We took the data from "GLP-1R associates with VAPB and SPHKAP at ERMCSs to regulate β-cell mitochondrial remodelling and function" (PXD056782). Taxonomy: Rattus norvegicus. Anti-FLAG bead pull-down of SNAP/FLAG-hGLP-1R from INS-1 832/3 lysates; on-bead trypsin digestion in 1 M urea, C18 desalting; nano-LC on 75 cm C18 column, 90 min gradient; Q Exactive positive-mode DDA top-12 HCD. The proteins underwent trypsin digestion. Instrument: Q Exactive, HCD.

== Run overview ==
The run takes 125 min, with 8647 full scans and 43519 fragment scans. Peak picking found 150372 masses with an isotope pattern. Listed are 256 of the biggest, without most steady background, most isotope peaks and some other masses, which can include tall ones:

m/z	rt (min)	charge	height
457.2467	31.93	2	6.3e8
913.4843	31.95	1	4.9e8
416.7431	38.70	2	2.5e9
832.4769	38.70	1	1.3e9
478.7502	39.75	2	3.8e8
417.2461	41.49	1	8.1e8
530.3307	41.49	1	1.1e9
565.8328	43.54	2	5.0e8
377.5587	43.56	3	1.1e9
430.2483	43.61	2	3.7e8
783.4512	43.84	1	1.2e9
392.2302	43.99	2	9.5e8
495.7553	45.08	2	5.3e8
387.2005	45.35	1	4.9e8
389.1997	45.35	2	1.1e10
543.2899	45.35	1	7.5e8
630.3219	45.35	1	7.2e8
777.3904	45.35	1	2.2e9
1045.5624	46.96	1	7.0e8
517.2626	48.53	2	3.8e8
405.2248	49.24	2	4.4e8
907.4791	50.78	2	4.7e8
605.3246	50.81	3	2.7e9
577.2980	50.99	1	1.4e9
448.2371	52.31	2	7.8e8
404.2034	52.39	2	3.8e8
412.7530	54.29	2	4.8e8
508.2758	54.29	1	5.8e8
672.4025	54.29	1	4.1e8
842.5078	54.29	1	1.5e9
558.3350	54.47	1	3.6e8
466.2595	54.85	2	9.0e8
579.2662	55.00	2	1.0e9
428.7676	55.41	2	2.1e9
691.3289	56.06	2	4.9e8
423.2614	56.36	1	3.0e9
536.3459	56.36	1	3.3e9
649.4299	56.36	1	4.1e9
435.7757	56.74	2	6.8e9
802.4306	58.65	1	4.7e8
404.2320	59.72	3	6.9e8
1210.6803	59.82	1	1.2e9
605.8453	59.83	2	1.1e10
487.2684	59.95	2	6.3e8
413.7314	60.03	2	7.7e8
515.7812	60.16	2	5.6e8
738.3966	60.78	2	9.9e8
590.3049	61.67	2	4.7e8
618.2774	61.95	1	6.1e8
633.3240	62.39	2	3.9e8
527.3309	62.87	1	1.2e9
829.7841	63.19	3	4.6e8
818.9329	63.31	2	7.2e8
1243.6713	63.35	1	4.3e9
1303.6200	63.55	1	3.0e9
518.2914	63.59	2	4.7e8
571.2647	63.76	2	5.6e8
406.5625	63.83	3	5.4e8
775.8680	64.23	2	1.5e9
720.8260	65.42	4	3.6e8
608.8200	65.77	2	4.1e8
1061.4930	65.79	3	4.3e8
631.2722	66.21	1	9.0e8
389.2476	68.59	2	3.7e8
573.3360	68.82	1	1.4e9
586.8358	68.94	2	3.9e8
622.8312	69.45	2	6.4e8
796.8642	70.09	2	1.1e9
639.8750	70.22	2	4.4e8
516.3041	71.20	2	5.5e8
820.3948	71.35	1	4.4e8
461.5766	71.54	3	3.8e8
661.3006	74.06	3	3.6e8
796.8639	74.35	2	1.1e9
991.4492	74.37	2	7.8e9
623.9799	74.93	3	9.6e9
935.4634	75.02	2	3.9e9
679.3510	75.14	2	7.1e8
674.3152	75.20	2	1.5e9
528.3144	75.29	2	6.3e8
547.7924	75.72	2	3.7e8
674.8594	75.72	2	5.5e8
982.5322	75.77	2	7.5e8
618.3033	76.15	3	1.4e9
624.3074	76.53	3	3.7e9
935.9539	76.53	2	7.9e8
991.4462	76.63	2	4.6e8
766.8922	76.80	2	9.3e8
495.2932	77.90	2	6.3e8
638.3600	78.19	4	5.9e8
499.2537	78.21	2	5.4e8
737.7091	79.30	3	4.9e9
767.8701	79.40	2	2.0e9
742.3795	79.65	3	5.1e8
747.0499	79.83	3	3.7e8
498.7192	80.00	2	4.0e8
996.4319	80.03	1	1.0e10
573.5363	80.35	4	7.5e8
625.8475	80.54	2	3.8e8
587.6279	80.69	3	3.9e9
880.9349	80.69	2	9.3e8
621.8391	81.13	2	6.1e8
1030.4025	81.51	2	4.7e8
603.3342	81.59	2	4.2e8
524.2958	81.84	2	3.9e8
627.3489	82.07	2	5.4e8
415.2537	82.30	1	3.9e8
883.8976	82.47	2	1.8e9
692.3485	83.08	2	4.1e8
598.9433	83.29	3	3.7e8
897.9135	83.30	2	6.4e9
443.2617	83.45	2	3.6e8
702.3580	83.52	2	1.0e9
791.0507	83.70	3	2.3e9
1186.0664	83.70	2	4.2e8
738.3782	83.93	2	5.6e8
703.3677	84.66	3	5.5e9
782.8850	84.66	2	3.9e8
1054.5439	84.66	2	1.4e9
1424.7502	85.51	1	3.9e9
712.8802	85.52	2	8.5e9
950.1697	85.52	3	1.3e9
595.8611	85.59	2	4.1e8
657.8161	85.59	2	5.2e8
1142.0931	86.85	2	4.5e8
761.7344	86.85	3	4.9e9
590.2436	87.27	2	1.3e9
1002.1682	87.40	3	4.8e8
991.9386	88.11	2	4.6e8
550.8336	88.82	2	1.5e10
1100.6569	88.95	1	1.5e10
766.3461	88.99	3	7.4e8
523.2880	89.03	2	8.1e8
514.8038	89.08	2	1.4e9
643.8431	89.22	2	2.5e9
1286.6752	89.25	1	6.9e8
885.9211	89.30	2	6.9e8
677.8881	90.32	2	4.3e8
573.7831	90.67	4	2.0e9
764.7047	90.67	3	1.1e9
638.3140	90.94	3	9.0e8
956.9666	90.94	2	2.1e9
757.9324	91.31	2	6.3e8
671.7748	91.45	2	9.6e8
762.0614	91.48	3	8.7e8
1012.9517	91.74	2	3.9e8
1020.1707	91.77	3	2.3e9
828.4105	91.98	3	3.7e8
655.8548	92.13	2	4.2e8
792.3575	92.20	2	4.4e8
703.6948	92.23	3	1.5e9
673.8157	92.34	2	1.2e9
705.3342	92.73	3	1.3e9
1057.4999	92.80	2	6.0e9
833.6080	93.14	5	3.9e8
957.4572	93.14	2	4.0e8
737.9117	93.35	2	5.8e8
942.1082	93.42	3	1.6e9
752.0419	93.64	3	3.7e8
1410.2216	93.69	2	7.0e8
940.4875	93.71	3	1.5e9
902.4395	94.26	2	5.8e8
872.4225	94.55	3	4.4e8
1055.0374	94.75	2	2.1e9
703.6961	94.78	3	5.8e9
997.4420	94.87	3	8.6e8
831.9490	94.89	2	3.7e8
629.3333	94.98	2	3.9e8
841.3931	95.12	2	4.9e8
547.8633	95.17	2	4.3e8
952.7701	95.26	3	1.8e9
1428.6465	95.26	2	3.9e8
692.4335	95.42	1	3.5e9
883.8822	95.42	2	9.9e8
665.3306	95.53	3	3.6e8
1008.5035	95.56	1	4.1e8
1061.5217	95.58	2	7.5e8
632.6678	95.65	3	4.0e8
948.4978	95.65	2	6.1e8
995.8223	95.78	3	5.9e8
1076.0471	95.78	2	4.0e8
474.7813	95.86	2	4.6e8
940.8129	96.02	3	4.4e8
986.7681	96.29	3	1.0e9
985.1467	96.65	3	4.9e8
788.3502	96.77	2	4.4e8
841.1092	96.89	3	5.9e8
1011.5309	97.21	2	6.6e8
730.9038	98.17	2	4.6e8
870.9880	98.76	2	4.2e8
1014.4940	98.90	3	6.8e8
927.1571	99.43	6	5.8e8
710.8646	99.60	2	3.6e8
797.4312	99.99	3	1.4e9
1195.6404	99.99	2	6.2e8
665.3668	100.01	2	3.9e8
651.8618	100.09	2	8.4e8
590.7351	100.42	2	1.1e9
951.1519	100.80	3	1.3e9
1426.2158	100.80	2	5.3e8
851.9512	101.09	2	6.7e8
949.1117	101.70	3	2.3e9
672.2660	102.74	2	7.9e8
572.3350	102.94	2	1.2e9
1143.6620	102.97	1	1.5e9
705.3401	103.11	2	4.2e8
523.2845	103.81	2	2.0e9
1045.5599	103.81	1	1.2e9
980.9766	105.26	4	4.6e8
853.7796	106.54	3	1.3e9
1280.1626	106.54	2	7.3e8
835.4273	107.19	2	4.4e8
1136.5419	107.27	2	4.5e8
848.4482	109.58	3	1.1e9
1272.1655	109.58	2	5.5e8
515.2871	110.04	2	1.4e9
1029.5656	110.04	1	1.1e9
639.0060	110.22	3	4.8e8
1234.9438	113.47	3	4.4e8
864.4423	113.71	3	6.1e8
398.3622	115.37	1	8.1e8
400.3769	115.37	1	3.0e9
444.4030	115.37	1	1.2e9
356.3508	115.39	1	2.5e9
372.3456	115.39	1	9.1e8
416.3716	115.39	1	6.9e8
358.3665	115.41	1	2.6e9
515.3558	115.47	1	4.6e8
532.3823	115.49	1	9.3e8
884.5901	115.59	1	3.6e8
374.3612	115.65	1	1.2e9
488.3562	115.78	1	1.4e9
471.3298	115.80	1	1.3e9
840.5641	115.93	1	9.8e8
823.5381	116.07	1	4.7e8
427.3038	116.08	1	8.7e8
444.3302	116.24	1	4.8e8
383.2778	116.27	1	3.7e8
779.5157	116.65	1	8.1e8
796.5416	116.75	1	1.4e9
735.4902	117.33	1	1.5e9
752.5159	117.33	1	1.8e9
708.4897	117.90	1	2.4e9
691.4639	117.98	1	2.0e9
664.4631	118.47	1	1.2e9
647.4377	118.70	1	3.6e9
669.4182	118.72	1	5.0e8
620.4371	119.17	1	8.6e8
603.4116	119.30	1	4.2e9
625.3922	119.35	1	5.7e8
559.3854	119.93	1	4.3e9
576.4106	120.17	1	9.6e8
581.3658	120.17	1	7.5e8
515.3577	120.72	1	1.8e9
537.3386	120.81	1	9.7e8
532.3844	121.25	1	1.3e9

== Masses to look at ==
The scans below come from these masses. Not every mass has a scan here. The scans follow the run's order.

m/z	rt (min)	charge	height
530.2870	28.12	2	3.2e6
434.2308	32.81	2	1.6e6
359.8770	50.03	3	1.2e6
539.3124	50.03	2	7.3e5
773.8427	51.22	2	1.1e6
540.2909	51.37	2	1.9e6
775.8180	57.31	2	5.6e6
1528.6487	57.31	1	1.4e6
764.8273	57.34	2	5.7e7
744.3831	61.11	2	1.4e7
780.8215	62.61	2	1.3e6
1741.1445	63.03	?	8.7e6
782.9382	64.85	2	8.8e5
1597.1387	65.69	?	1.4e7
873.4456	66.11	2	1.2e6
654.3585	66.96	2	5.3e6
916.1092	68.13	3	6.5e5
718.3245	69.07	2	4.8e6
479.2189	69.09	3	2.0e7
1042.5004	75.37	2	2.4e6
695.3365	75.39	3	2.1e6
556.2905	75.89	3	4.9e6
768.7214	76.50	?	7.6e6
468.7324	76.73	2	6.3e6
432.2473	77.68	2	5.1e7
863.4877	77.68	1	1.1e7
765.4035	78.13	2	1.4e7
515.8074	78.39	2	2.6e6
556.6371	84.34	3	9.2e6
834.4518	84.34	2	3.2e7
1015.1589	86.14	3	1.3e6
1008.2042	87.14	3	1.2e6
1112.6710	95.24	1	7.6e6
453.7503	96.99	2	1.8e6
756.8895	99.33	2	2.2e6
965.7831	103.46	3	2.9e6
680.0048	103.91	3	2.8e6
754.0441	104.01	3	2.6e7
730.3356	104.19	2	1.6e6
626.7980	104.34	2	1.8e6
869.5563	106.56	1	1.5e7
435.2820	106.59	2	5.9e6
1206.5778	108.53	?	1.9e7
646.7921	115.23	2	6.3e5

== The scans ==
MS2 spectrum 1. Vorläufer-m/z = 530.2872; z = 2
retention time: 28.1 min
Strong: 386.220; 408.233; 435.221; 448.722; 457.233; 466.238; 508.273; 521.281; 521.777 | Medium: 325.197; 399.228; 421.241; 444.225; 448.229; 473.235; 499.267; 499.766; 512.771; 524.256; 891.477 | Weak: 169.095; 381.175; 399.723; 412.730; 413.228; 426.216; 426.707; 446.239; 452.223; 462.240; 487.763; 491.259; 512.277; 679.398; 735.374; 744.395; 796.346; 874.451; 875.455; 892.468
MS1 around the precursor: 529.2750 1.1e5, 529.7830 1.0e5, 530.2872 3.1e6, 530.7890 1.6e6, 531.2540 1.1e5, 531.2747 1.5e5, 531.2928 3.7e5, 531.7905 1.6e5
Suggested sequence: APRPTRPDK, carrying a sodium ion in place of a proton (+21.982 Da) at an undetermined site
Probability correct: 0.90
Annotation: y3 (381.175), y6 (735.374), y7 (891.477), y7^2 (446.239), b2 (169.095), b3 (325.197), b6 (679.398), b8^2 (457.233), y7-NH3 (874.451), b8-H2O^2 (448.229), b8-NH3^2 (448.722), precursor-H2O^2 (521.281), precursor-NH3^2 (521.777), y7-NH3 13C (875.455)

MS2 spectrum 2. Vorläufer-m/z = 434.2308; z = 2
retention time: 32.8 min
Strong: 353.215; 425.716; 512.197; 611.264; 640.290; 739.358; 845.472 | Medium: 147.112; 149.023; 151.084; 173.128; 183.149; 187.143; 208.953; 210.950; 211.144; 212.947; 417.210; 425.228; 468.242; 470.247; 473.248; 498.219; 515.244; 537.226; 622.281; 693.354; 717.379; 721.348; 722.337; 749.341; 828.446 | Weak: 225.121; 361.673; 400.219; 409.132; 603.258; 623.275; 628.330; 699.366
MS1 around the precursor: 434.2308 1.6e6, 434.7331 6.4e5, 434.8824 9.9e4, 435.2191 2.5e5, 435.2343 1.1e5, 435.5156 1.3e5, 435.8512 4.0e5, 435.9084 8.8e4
Suggested sequence: unassigned

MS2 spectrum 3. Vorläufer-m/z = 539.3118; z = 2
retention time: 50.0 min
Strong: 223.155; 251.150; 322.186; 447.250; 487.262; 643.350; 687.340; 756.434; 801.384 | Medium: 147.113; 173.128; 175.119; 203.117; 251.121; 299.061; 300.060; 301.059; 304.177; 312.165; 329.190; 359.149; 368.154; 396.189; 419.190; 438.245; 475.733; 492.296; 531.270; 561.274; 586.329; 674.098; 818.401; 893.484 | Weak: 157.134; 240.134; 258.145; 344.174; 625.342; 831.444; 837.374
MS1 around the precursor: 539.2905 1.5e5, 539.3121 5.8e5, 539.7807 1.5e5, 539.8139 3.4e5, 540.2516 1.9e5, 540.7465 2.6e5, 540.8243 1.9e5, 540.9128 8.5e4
Suggested sequence: AIHLGVGTPGR
Probability correct: 0.99
Annotation: y1 (175.119), y3 (329.190), y5 (487.262), y6 (586.329), y7 (643.350), y8 (756.434), y9 (893.484), y9^2 (447.250), b3 (322.186), b5 (492.296), y3-NH3 (312.165), y7-H2O (625.342), y9-H2O^2 (438.245), b3-H2O (304.177), a2 (157.134), internal-IH-CO (223.155), internal-VGT-H2O (240.134), internal-IH (251.150), internal-VGT (258.145)

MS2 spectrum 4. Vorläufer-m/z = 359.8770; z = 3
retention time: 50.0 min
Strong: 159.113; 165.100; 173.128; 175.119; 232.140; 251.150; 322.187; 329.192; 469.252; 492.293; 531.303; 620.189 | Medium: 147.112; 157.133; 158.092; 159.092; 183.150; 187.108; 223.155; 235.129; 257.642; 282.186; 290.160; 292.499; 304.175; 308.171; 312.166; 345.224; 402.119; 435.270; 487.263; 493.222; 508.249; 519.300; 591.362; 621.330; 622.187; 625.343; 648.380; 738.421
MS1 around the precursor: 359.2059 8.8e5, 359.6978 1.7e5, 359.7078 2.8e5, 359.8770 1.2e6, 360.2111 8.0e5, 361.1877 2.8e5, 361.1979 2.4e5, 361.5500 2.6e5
Same neutral mass as scan 3, in a different charge state and at about the same time. Shared peaks include scan 3's b3, b5, y1, y3 and y5.
Suggested sequence: AIHLGVGTPGR
Probability correct: 0.99
Annotation: y1 (175.119), y2 (232.140), y3 (329.192), y3^2 (165.100), y5 (487.263), b3 (322.187), b4 (435.270), b5 (492.293), b6 (591.362), b7 (648.380), y1-NH3 (158.092), y3-NH3 (312.166), y5-H2O (469.252), y5-H2O^2 (235.129), y7-H2O (625.343), y8-H2O (738.421), b3-H2O (304.175), a2 (157.133), internal-IH-CO (223.155), internal-IH (251.150), internal-HLG (308.171)

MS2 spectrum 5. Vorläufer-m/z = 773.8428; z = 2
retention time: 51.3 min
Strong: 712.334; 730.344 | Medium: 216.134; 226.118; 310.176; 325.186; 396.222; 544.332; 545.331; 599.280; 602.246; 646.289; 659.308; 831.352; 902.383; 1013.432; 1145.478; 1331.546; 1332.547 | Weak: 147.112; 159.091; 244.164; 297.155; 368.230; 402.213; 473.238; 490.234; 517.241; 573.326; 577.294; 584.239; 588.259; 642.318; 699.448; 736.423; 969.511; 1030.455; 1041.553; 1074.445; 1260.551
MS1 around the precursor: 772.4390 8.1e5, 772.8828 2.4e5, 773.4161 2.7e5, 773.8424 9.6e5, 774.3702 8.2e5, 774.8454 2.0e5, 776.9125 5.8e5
Suggested sequence: SKWDQAGDADYYK
Probability correct: 0.99
Annotation: y1 (147.112), y2 (310.176), y3 (473.238), y4 (588.259), y5 (659.308), y7 (831.352), y8 (902.383), y9 (1030.455), y10 (1145.478), y11 (1331.546), b2 (216.134), b3 (402.213), b4 (517.241), b10 (1074.445), y9-NH3 (1013.432), immonium W (159.091), y11 13C (1332.547)

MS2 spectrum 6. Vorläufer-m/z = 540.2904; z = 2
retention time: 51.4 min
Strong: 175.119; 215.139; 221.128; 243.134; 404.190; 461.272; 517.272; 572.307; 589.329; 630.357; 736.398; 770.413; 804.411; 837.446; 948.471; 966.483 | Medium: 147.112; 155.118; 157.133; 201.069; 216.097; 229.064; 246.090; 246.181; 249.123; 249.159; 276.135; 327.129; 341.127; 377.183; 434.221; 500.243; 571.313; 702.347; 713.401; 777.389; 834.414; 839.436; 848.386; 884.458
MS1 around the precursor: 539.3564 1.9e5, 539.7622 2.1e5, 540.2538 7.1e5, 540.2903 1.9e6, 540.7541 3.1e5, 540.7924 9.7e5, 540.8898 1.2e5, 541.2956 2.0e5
Suggested sequence: LETFQSQVK
Probability correct: 0.99
Annotation: y1 (147.112), y2 (246.181), y4 (461.272), y5 (589.329), y6 (736.398), y7 (837.446), y8 (966.483), b2 (243.134), y5-H2O (571.313), y5-NH3 (572.307), y8-H2O (948.471), a2 (215.139), internal-QS (216.097), internal-TF-CO (221.128), internal-TF (249.123), internal-FQ (276.135), internal-TFQ (377.183)

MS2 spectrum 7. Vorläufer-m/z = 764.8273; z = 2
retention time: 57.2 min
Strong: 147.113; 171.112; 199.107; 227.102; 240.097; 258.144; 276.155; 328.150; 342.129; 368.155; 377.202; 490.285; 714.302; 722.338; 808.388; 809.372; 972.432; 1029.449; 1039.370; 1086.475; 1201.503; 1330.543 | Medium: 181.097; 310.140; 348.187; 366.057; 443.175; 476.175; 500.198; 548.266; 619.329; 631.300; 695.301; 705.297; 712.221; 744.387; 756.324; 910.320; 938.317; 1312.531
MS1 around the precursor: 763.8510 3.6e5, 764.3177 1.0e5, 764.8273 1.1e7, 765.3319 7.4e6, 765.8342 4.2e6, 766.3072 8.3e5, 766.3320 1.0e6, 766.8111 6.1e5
Suggested sequence: TPEDGGYSCEITEK
Probability correct: 0.99
Annotation: y1 (147.113), y2 (276.155), y3 (377.202), y4 (490.285), y5 (619.329), y6 (722.338), y7 (809.372), y8 (972.432), y9 (1029.449), y10 (1086.475), y11 (1201.503), y12 (1330.543), y13^2 (714.302), b2 (199.107), b3 (328.150), b4 (443.175), b5 (500.198), b9 (910.320), b10 (1039.370), y2-H2O (258.144), y12-H2O (1312.531), y13-H2O^2 (705.297), b2-H2O (181.097), b3-H2O (310.140), a2 (171.112), internal-PE (227.102), internal-PED (342.129)

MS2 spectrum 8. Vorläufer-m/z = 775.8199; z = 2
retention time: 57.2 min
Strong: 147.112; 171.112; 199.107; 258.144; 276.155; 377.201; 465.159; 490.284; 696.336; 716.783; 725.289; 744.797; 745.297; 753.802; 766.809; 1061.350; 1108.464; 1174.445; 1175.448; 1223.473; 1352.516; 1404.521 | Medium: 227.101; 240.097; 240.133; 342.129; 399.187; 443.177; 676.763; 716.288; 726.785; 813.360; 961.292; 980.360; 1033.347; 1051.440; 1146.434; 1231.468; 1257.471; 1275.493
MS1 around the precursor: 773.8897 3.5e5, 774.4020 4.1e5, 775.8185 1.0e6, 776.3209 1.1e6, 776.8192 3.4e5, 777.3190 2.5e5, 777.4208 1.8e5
Suggested sequence: unknown

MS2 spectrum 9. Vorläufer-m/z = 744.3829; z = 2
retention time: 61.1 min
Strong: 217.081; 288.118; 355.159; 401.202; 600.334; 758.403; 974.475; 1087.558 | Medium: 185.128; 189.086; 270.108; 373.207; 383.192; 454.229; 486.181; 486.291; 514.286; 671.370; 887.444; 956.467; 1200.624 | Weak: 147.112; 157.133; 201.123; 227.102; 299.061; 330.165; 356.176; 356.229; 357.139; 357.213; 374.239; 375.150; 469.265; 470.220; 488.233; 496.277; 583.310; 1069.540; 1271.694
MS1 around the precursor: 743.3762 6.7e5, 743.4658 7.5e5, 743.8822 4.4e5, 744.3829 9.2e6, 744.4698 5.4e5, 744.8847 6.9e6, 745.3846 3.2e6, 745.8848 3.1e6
Suggested sequence: SEALLSESAPEQVK
Probability correct: 0.99
Annotation: y1 (147.112), y3 (374.239), y5 (600.334), y6 (671.370), y7 (758.403), y8 (887.444), y9 (974.475), y10 (1087.558), b2 (217.081), b3 (288.118), b4 (401.202), b5 (514.286), y3-H2O (356.229), y3-NH3 (357.213), y9-H2O (956.467), y10-H2O (1069.540), b3-H2O (270.108), b4-H2O (383.192), b5-H2O (496.277), b6-H2O (583.310), a2 (189.086), a4 (373.207), a5 (486.291), internal-AL-CO (157.133), internal-AL (185.128), internal-LS (201.123), internal-PE (227.102), internal-LSE (330.165), internal-PEQ (355.159), internal-SESA (375.150), internal-PEQV (454.229)

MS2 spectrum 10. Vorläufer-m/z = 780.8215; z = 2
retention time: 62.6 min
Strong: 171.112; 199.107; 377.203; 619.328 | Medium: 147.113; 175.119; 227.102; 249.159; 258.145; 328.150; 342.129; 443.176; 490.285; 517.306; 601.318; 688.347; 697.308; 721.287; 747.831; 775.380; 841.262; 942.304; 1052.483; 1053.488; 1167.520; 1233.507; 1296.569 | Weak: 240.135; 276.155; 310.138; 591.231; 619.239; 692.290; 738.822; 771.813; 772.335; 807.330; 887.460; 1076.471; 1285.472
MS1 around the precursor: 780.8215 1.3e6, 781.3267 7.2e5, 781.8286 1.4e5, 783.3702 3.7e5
Compared with scan 7, this peptide measures about 31.99 Da heavier. Shared peaks include that scan's b2, b3, b4, y1, y2, y3, y4 and y5. Shifted by that mass: that scan's b9 to 942.304.
Suggested sequence: TPEDGGYSC[Dioxidation]EITEK
Probability correct: 0.80
Annotation: y1 (147.113), y2 (276.155), y3 (377.203), y4 (490.285), y5 (619.328), b2 (199.107), b3 (328.150), b4 (443.176), b9 (942.304), y2-H2O (258.145), y5-H2O (601.318), y13-H2O^2 (721.287), b3-H2O (310.138), a2 (171.112), precursor-H2O^2 (771.813), internal-PE (227.102), internal-PED (342.129), internal-PEDGGY (619.239)

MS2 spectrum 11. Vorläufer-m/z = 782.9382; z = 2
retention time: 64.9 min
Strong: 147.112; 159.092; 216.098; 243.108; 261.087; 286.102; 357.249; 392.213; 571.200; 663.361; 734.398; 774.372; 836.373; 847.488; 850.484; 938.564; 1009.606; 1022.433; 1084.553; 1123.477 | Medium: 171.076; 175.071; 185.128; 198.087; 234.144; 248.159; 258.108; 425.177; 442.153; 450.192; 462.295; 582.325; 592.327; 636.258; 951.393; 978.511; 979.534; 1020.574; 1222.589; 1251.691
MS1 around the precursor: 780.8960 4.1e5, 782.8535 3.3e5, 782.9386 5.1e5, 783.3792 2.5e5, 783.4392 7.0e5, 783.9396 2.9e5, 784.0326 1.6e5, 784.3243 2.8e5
Suggested sequence: LAEGGQAPAATLQPLK
Probability correct: 0.90
Annotation: y1 (147.112), y3 (357.249), y9 (938.564), y10 (1009.606), y13 (1251.691), b2 (185.128), internal-GGQ (243.108), internal-AEG (258.108), internal-PAATLQ (582.325)

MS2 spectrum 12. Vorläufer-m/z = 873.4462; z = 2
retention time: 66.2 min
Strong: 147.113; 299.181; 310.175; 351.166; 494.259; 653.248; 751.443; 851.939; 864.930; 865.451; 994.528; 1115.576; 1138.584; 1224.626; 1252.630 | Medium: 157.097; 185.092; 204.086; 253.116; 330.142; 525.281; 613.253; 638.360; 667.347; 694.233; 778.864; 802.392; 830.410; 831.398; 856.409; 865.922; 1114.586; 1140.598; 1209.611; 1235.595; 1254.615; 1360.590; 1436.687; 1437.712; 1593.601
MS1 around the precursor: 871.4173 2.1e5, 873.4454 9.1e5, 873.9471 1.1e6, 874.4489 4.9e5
Suggested sequence: [Carbamyl]-VRPEIINESGNPSYK
Probability correct: 0.75
Annotation: y1 (147.113), y2 (310.175), y4 (494.259), y14^2 (802.392), b2 (299.181), b4 (525.281), b5 (638.360), b6 (751.443), b8 (994.528), b10 (1138.584), b11 (1252.630), b13 (1436.687), b11-NH3 (1235.595), a11 (1224.626), precursor-NH3^2 (864.930), internal-PS-CO (157.097), internal-PS (185.092)

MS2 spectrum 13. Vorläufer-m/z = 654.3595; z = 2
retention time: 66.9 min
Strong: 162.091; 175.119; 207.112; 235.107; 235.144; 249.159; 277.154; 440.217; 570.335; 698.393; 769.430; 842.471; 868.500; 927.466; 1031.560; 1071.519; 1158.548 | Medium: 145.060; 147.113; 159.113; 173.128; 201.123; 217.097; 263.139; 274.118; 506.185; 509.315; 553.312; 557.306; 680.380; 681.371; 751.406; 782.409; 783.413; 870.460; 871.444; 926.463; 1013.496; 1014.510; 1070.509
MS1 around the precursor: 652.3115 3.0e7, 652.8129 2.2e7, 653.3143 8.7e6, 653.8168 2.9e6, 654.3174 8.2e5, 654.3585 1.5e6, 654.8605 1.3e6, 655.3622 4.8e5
Suggested sequence: YIYVAQPALNR
Probability correct: 0.99
Annotation: y1 (175.119), y5 (570.335), y6 (698.393), y7 (769.430), y8 (868.500), y9 (1031.560), b2 (277.154), b3 (440.217), y5-NH3 (553.312), y6-NH3 (681.371), a2 (249.159), internal-YV-CO (235.144), internal-YV (263.139)

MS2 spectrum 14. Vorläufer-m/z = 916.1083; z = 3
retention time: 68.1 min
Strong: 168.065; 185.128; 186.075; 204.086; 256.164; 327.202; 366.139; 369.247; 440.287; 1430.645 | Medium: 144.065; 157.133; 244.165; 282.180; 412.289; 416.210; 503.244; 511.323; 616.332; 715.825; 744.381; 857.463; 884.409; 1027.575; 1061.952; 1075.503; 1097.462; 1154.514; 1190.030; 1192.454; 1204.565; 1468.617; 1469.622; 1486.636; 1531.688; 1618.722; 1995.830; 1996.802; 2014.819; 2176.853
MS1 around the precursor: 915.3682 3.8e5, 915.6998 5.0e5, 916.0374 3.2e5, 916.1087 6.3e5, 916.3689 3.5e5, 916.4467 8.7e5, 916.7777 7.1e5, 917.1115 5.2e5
Suggested sequence: LAALALASSENSSTPEECEEVNEKPK
Probability correct: 0.90
Annotation: y2 (244.165), y9 (1075.503), y12 (1430.645), y12^2 (715.825), y13 (1531.688), y14 (1618.722), y19^2 (1061.952), y20^2 (1097.462), b2 (185.128), b3 (256.164), b4 (369.247), b5 (440.287), a2 (157.133), a5 (412.289), internal-AALA (327.202)

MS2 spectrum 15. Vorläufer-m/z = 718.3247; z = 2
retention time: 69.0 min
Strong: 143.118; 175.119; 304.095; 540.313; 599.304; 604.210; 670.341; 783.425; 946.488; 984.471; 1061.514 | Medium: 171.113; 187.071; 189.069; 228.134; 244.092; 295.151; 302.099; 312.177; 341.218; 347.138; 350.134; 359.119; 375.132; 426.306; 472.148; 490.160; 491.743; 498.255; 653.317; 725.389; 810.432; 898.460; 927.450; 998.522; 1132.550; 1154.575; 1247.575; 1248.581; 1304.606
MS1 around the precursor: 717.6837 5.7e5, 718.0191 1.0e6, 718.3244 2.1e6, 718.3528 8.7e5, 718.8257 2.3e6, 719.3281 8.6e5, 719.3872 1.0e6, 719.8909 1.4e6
Suggested sequence: MGDADYLATWHR
Probability correct: 0.99
Annotation: y1 (175.119), y2 (312.177), y3 (498.255), y4 (599.304), y5 (670.341), y6 (783.425), y7 (946.488), y8 (1061.514), y9 (1132.550), y10 (1247.575), y11 (1304.606), b2 (189.069), b3 (304.095), b4 (375.132), b5 (490.160), y2-NH3 (295.151), y5-NH3 (653.317), b5-H2O (472.148), a4 (347.138), internal-DA (187.071), internal-GDA (244.092), internal-DAD (302.099), internal-ADY (350.134), internal-GDAD (359.119), y10 13C (1248.581)

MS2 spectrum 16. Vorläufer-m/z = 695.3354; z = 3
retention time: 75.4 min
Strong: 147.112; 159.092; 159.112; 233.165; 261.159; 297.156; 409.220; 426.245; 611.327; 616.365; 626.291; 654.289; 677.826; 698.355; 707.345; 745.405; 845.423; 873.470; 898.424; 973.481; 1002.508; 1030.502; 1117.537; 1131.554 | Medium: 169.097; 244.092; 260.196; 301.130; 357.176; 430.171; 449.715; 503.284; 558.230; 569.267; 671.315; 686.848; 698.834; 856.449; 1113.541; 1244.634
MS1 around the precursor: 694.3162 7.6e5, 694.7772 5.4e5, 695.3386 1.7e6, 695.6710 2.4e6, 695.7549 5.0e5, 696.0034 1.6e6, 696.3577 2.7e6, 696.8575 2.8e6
Suggested sequence: GAWNELPAQSGQFSGQPGPR
Probability correct: 0.90
Annotation: y4 (426.245), y6 (611.327), y7 (698.355), y8 (845.423), y9 (973.481), y10 (1030.502), y11 (1117.537), y14^2 (707.345), b5 (558.230), b6 (671.315), y4-NH3 (409.220), y14-NH3^2 (698.834), b6-NH3 (654.289), internal-PA (169.097), internal-NE (244.092), internal-PAQ (297.156), internal-WN (301.130), internal-NEL (357.176), internal-WNE (430.171), internal-PAQSGQ (569.267), immonium W (159.092)

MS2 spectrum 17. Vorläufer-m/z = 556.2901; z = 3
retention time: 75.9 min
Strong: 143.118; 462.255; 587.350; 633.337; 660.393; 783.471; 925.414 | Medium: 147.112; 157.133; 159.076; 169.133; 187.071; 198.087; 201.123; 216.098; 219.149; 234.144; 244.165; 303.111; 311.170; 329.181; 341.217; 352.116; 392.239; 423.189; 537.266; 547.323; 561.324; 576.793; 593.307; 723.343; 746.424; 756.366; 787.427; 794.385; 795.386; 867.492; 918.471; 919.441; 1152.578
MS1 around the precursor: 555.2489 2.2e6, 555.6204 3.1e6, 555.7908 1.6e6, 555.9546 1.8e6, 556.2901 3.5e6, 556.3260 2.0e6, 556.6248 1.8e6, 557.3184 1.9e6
Suggested sequence: AVSSGLPHMIEELQR
Probability correct: 0.90
Annotation: y6 (787.427), y7 (918.471), y9 (1152.578), y9^2 (576.793), y10^2 (633.337), a2 (143.118)

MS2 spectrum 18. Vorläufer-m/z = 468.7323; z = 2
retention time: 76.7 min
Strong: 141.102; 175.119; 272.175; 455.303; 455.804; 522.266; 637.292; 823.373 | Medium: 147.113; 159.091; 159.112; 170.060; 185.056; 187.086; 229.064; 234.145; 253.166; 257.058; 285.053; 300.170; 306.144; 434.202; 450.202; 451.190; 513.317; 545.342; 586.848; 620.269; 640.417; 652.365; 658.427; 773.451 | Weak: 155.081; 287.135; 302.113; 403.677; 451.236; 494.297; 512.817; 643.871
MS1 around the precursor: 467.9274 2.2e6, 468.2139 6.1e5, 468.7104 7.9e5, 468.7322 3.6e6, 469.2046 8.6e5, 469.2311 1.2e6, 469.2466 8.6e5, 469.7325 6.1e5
Suggested sequence: LWDAFER
Probability correct: 0.99
Annotation: y1 (175.119), y4 (522.266), y5 (637.292), y6 (823.373), b2 (300.170), y2-NH3 (287.135), y3-NH3 (434.202), y5-NH3 (620.269), y6-NH3^2 (403.677), a2 (272.175), internal-WD (302.113), immonium W (159.091)

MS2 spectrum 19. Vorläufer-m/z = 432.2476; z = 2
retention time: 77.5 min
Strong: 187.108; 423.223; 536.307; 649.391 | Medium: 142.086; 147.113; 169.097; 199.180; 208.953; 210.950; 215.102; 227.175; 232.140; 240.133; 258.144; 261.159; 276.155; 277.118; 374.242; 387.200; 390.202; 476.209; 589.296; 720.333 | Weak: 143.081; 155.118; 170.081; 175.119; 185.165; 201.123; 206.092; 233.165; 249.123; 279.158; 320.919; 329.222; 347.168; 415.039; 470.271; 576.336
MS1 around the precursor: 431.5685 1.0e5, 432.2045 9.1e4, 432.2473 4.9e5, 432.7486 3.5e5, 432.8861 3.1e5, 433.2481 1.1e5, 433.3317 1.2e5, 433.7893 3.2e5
Suggested sequence: DVILFEK
Probability correct: 0.99
Annotation: y1 (147.113), y2 (276.155), y3 (423.223), y4 (536.307), y5 (649.391), b2 (215.102), y2-H2O (258.144), a2 (187.108), internal-IL-CO (199.180), internal-IL (227.175), internal-LF-CO (233.165), internal-FE-CO (249.123), internal-LF (261.159), internal-FE (277.118), internal-ILF (374.242), internal-LFE (390.202)

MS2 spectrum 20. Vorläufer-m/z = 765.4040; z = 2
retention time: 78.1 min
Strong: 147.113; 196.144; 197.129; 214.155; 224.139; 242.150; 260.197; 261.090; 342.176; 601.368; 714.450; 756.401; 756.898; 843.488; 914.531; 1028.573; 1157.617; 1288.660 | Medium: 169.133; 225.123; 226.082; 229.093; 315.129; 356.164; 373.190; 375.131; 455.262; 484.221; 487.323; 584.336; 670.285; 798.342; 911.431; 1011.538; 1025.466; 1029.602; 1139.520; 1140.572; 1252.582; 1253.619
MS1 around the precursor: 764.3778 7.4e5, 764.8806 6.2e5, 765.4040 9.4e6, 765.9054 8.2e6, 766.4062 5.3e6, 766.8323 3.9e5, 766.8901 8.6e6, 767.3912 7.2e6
Suggested sequence: QIMENAEINNIIK
Probability correct: 0.99
Annotation: y1 (147.113), y2 (260.197), y4 (487.323), y5 (601.368), y6 (714.450), y7 (843.488), y8 (914.531), y9 (1028.573), y10 (1157.617), y11 (1288.660), b2 (242.150), b3 (373.190), y5-NH3 (584.336), y9-NH3 (1011.538), b2-H2O (224.139), b2-NH3 (225.123), b3-NH3 (356.164), b4-H2O (484.221), b6-NH3 (670.285), b7-H2O (798.342), b8-H2O (911.431), b9-H2O (1025.466), b10-H2O (1139.520), a2 (214.155), precursor-H2O^2 (756.401), internal-NN (229.093), internal-ME (261.090), internal-ENA (315.129), internal-INN (342.176), internal-MEN (375.131), internal-INNI (455.262), precursor-H2O^2 13C (756.898)

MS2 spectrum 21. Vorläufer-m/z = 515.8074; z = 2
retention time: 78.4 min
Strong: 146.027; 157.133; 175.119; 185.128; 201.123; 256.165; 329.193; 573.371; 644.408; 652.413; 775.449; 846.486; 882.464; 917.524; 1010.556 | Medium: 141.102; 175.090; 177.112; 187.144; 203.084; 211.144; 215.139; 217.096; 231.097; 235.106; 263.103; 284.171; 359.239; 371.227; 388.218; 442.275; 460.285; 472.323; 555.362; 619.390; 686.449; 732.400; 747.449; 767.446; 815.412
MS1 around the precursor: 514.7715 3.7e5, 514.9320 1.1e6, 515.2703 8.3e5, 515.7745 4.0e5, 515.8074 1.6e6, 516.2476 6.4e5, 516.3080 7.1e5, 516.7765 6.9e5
Suggested sequence: LAAMATLLAR
Probability correct: 0.99
Annotation: y1 (175.119), y3 (359.239), y4 (472.323), y5 (573.371), y6 (644.408), y7 (775.449), y8 (846.486), y9 (917.524), b2 (185.128), b3 (256.165), y5-H2O (555.362), b8-H2O (767.446), a2 (157.133), internal-AM-CO (175.090), internal-TL-CO (187.144), internal-AM (203.084), internal-TL (215.139)

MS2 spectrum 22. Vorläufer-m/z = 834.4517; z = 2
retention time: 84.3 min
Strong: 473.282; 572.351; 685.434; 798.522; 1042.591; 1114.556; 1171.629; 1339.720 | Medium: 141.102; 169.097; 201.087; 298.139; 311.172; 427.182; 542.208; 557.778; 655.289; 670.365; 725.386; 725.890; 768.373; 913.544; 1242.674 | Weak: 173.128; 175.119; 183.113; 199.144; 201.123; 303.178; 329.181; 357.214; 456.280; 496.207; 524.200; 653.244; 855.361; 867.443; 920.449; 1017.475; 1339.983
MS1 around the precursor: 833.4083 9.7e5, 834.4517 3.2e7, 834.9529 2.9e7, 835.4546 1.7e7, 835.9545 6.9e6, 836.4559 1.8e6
Suggested sequence: LSQPAEEDLIVGLQR
Probability correct: 0.99
Annotation: y1 (175.119), y2 (303.178), y4 (473.282), y5 (572.351), y6 (685.434), y7 (798.522), y8 (913.544), y9 (1042.591), y10 (1171.629), y11 (1242.674), y12 (1339.720), y12^2 (670.365), b2 (201.123), b3 (329.181), y13-H2O^2 (725.386), b2-H2O (183.113), b3-H2O (311.172), a2 (173.128), internal-PA-CO (141.102), internal-PA (169.097), internal-AE (201.087), internal-PAE (298.139), internal-PAEE (427.182), internal-PAEED (542.208), internal-PAEEDL (655.289), y13-H2O^2 13C (725.890)

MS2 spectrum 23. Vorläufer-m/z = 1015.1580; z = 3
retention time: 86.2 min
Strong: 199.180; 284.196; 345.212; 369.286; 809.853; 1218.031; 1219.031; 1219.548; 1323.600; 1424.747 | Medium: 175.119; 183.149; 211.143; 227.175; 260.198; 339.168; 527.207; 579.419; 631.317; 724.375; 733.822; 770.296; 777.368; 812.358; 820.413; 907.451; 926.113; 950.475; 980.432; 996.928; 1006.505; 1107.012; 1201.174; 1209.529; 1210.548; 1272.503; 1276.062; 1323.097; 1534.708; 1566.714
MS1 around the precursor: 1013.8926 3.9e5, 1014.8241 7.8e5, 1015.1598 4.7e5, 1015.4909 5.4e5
Suggested sequence: LLGLPLPEQGDQDGSQEEEVSSMEKPTK via the M+2 peak
Probability correct: 0.90
Annotation: y3 (345.212), y7 (820.413), y8 (907.451), y22^2 (1218.031), y24^2 (1323.097), b2 (227.175), b3 (284.196), a2 (199.180), internal-PEQGD (527.207), y24^2 13C (1323.600)

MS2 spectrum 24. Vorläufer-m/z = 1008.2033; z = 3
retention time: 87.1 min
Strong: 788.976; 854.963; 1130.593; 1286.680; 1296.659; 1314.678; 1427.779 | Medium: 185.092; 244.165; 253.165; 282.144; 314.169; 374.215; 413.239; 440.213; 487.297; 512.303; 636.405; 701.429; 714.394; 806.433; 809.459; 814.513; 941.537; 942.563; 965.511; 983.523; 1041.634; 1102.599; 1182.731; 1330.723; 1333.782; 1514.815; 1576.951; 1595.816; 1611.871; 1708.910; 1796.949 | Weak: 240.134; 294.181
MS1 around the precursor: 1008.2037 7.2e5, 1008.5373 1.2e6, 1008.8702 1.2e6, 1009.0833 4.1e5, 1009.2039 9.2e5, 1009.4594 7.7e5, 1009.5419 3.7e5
Suggested sequence: LRPQSVQSSFPSPPSPSSDVQLTILAQR
Probability correct: 0.99
Annotation: y3 (374.215), y4 (487.297), y6 (701.429), y7 (814.513), y8 (942.563), y9 (1041.634), y12 (1330.723), y13 (1427.779), y13^2 (714.394), y14 (1514.815), y15 (1611.871), y15^2 (806.433), y16 (1708.910), y16^2 (854.963), b7 (809.459), b9 (983.523), b10 (1130.593), b12 (1314.678), b15 (1595.816), b2-NH3 (253.165), b9-H2O (965.511), b12-H2O (1296.659), a10 (1102.599), a12 (1286.680), internal-PS (185.092), internal-PSP (282.144)

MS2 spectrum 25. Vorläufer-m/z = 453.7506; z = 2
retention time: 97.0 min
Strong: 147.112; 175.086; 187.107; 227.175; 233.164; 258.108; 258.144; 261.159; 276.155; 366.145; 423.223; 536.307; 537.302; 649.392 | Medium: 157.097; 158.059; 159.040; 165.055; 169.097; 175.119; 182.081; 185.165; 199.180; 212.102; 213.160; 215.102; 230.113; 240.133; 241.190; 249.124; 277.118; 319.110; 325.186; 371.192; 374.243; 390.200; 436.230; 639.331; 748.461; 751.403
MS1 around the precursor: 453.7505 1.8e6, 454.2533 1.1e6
Against scan 19, this peptide measures about 43.01 Da heavier. The peaks in common include that scan's y1, y2, y3, y4 and y5. Moved by the same mass: scan 19's b2 to 258.108.
Suggested sequence: [Carbamyl]-DVILFEK
Probability correct: 0.90
Annotation: y1 (147.112), y2 (276.155), y3 (423.223), y4 (536.307), y5 (649.392), y6 (748.461), b1 (159.040), b2 (258.108), b3 (371.192), y2-H2O (258.144), a2 (230.113), internal-VI-CO (185.165), internal-IL-CO (199.180), internal-VI (213.160), internal-IL (227.175), internal-LF-CO (233.164), internal-FE-CO (249.124), internal-LF (261.159), internal-FE (277.118), internal-ILF (374.243), internal-LFE (390.200)

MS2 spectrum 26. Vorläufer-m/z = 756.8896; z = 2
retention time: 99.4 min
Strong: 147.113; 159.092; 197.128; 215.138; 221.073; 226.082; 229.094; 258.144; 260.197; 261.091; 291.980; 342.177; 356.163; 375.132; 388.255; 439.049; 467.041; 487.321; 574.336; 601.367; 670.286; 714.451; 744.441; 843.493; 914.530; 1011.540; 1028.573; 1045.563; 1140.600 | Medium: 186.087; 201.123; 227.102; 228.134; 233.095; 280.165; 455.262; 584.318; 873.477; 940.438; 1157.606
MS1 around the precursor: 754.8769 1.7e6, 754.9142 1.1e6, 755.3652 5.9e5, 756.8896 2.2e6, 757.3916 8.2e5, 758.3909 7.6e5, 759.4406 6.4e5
Compared with scan 20, this peptide measures about 17.03 Da lighter. The peaks in common include that scan's y2, y4, y5, y6, y7, y8, y9 and y10. Moved by the same mass: scan 20's b3 to 356.163.
Suggested sequence: [Gln->pyro-Glu]-QIMENAEINNIIK
Probability correct: 0.99
Annotation: y1 (147.113), y2 (260.197), y4 (487.321), y5 (601.367), y6 (714.451), y7 (843.493), y8 (914.530), y9 (1028.573), y10 (1157.606), b3 (356.163), b6 (670.286), y9-NH3 (1011.540), a2 (197.128), internal-NA (186.087), internal-IN (228.134), internal-NN (229.094), internal-ME-CO (233.095), internal-ME (261.091), internal-INN (342.177), internal-MEN (375.132), internal-INNI (455.262)

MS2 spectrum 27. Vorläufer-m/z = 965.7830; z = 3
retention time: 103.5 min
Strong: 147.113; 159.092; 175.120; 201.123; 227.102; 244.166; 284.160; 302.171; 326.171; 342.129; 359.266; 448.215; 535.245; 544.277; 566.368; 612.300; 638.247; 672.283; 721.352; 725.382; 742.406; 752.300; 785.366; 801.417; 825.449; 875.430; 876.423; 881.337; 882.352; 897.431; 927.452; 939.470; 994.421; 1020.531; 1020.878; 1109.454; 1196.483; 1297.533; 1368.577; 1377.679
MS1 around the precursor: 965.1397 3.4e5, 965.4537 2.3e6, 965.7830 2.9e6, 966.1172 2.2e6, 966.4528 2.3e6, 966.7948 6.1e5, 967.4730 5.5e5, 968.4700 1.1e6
Suggested sequence: STLVNNIIDLEENAATSDLENCSGTDR via the M+1 peak
Probability correct: 0.98
Annotation: y1 (175.120), y4 (448.215), y5 (535.245), y6 (638.247), y7 (752.300), y8 (881.337), y9 (994.421), y10 (1109.454), y11 (1196.483), y12 (1297.533), y13 (1368.577), b3 (302.171), b7 (742.406), b3-H2O (284.160), b6-NH3 (612.300), b7-NH3 (725.382)

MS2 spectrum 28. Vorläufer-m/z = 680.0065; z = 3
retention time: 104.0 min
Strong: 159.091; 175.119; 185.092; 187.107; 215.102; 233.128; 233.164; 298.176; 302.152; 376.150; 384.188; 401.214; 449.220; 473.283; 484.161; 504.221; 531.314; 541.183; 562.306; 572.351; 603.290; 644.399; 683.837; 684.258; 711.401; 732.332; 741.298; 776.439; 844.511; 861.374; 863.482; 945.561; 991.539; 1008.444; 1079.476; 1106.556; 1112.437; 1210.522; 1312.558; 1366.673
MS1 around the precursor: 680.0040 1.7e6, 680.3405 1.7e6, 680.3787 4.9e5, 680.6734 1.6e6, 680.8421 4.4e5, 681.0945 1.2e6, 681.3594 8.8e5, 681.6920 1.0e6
Suggested sequence: TTLVAGSVVMAFEEVCPER
Probability correct: 0.99
Annotation: y1 (175.119), y3 (401.214), y4 (504.221), y5 (603.290), y5^2 (302.152), y6 (732.332), y7 (861.374), y8 (1008.444), y9 (1079.476), y10 (1210.522), y3-NH3 (384.188), b2-H2O (185.092), b3-H2O (298.176), b8-H2O (711.401), internal-SV (187.107), internal-VMAF (449.220)

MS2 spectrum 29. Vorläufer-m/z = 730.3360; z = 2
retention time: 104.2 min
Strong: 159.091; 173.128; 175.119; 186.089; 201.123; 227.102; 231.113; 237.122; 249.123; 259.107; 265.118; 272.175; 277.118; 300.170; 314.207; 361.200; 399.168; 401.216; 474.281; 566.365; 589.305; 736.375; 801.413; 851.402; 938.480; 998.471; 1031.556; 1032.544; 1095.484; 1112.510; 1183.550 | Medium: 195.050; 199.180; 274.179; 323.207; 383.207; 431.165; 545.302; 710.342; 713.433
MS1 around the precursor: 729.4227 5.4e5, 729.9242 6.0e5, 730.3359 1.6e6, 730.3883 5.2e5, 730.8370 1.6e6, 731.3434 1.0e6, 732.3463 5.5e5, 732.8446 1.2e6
Suggested sequence: EFANFDFDIWR
Probability correct: 0.99
Annotation: y1 (175.119), y2 (361.200), y3 (474.281), y4 (589.305), y5 (736.375), y6 (851.402), y7 (998.471), y8 (1112.510), y9 (1183.550), b2 (277.118), y8-NH3 (1095.484), b2-H2O (259.107), a2 (249.123), internal-AN (186.089), internal-IW-CO (272.175), internal-IW (300.170), immonium W (159.091)

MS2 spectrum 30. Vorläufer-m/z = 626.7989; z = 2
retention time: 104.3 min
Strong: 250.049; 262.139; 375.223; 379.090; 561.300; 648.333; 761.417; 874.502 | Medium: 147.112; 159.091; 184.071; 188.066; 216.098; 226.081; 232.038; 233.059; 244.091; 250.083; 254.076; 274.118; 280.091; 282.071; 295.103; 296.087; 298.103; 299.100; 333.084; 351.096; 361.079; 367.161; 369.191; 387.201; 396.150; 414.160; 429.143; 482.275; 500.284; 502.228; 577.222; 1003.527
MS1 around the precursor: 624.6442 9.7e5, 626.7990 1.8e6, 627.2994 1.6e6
Suggested sequence: C[Dioxidation]NEIISWLDK
Probability correct: 0.90
Annotation: y1 (147.112), y2 (262.139), y3 (375.223), y4 (561.300), y5 (648.333), y6 (761.417), y7 (874.502), b2 (250.049), b3 (379.090), b2-H2O (232.038), b3-H2O (361.079), a3 (351.096), internal-NE-CO (216.098), internal-NE-H2O (226.081), internal-NE (244.091), internal-SW (274.118), internal-ISW-H2O (369.191), internal-ISW (387.201), internal-IISW (500.284), internal-SWLD (502.228), immonium W (159.091)

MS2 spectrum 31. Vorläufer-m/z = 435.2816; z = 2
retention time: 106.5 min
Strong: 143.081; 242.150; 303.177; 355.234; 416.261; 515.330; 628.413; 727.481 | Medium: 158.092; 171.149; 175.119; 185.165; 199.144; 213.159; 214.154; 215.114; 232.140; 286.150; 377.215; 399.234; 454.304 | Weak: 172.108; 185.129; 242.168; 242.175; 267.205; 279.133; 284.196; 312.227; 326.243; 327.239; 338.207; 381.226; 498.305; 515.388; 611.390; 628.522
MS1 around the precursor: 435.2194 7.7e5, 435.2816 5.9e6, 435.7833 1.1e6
Suggested sequence: [Carbamyl]-VVLVLAGR
Probability correct: 0.85
Annotation: y1 (175.119), y2 (232.140), y3 (303.177), y4 (416.261), y5 (515.330), y6 (628.413), y7 (727.481), b1 (143.081), b2 (242.150), b3 (355.234), b4 (454.304), y1-NH3 (158.092), y2-NH3 (215.114), y3-NH3 (286.150), y4-NH3 (399.234), y5-NH3 (498.305), y6-NH3 (611.390), a2 (214.154), a3 (327.239), internal-LA (185.129), internal-VL-CO (185.165), internal-VL (213.159), internal-VLA (284.196), internal-VLV (312.227), internal-LVL (326.243)

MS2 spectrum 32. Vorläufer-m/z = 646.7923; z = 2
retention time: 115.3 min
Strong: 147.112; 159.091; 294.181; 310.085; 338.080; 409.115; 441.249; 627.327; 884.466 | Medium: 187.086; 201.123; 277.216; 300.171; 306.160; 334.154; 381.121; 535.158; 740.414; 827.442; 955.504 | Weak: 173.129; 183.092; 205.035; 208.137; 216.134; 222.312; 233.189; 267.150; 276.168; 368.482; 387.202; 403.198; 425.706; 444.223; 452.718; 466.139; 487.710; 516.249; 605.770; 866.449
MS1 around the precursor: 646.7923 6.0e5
Suggested sequence: C[Trioxidation]WAGSLWFFK
Probability correct: 0.85
Annotation: y1 (147.112), y2 (294.181), y3 (441.249), y4 (627.327), y5 (740.414), y6 (827.442), y7 (884.466), y8 (955.504), b2 (338.080), b3 (409.115), b4 (466.139), y2-H2O (276.168), y7-H2O (866.449), b5-H2O (535.158), a2 (310.085), a3 (381.121), internal-SL-CO (173.129), internal-SL (201.123), internal-LW (300.171), internal-WF-CO (306.160), internal-WF (334.154), internal-SLW (387.202), internal-GSLW (444.223), immonium W (159.091)

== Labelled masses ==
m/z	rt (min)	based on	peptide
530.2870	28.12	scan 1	APRPTRPDK and a sodium ion in place of a proton (+21.982 Da), position not fixed by the fragments
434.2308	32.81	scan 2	no label
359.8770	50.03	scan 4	AIHLGVGTPGR
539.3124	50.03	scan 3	AIHLGVGTPGR
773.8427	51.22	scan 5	SKWDQAGDADYYK
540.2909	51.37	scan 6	LETFQSQVK
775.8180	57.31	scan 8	no label
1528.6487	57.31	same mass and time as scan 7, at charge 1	TPEDGGYSCEITEK
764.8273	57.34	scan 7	TPEDGGYSCEITEK
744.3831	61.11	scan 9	SEALLSESAPEQVK
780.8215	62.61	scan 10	TPEDGGYSC[Dioxidation]EITEK (uncertain)
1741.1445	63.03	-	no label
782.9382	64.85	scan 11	LAEGGQAPAATLQPLK
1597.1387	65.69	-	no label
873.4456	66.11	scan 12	[Carbamyl]-VRPEIINESGNPSYK (uncertain)
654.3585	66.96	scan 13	YIYVAQPALNR
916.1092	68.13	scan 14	LAALALASSENSSTPEECEEVNEKPK
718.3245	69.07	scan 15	MGDADYLATWHR
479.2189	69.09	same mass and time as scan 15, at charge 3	MGDADYLATWHR
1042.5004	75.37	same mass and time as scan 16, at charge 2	GAWNELPAQSGQFSGQPGPR
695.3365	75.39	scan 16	GAWNELPAQSGQFSGQPGPR
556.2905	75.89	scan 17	AVSSGLPHMIEELQR
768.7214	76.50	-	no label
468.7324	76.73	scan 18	LWDAFER
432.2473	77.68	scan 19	DVILFEK
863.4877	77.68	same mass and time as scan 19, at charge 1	DVILFEK
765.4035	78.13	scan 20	QIMENAEINNIIK
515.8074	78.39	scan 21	LAAMATLLAR
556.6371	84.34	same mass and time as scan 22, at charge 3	LSQPAEEDLIVGLQR
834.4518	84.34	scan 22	LSQPAEEDLIVGLQR
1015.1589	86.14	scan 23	LLGLPLPEQGDQDGSQEEEVSSMEKPTK via the M+2 peak
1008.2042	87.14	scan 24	LRPQSVQSSFPSPPSPSSDVQLTILAQR
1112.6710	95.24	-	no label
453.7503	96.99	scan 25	[Carbamyl]-DVILFEK
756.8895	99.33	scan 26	[Gln->pyro-Glu]-QIMENAEINNIIK
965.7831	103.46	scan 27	STLVNNIIDLEENAATSDLENCSGTDR via the M+1 peak
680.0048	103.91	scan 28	TTLVAGSVVMAFEEVCPER
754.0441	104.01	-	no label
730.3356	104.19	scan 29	EFANFDFDIWR
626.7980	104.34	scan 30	C[Dioxidation]NEIISWLDK
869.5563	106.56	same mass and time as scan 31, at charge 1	[Carbamyl]-VVLVLAGR
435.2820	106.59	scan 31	[Carbamyl]-VVLVLAGR
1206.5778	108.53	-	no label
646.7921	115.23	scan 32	C[Trioxidation]WAGSLWFFK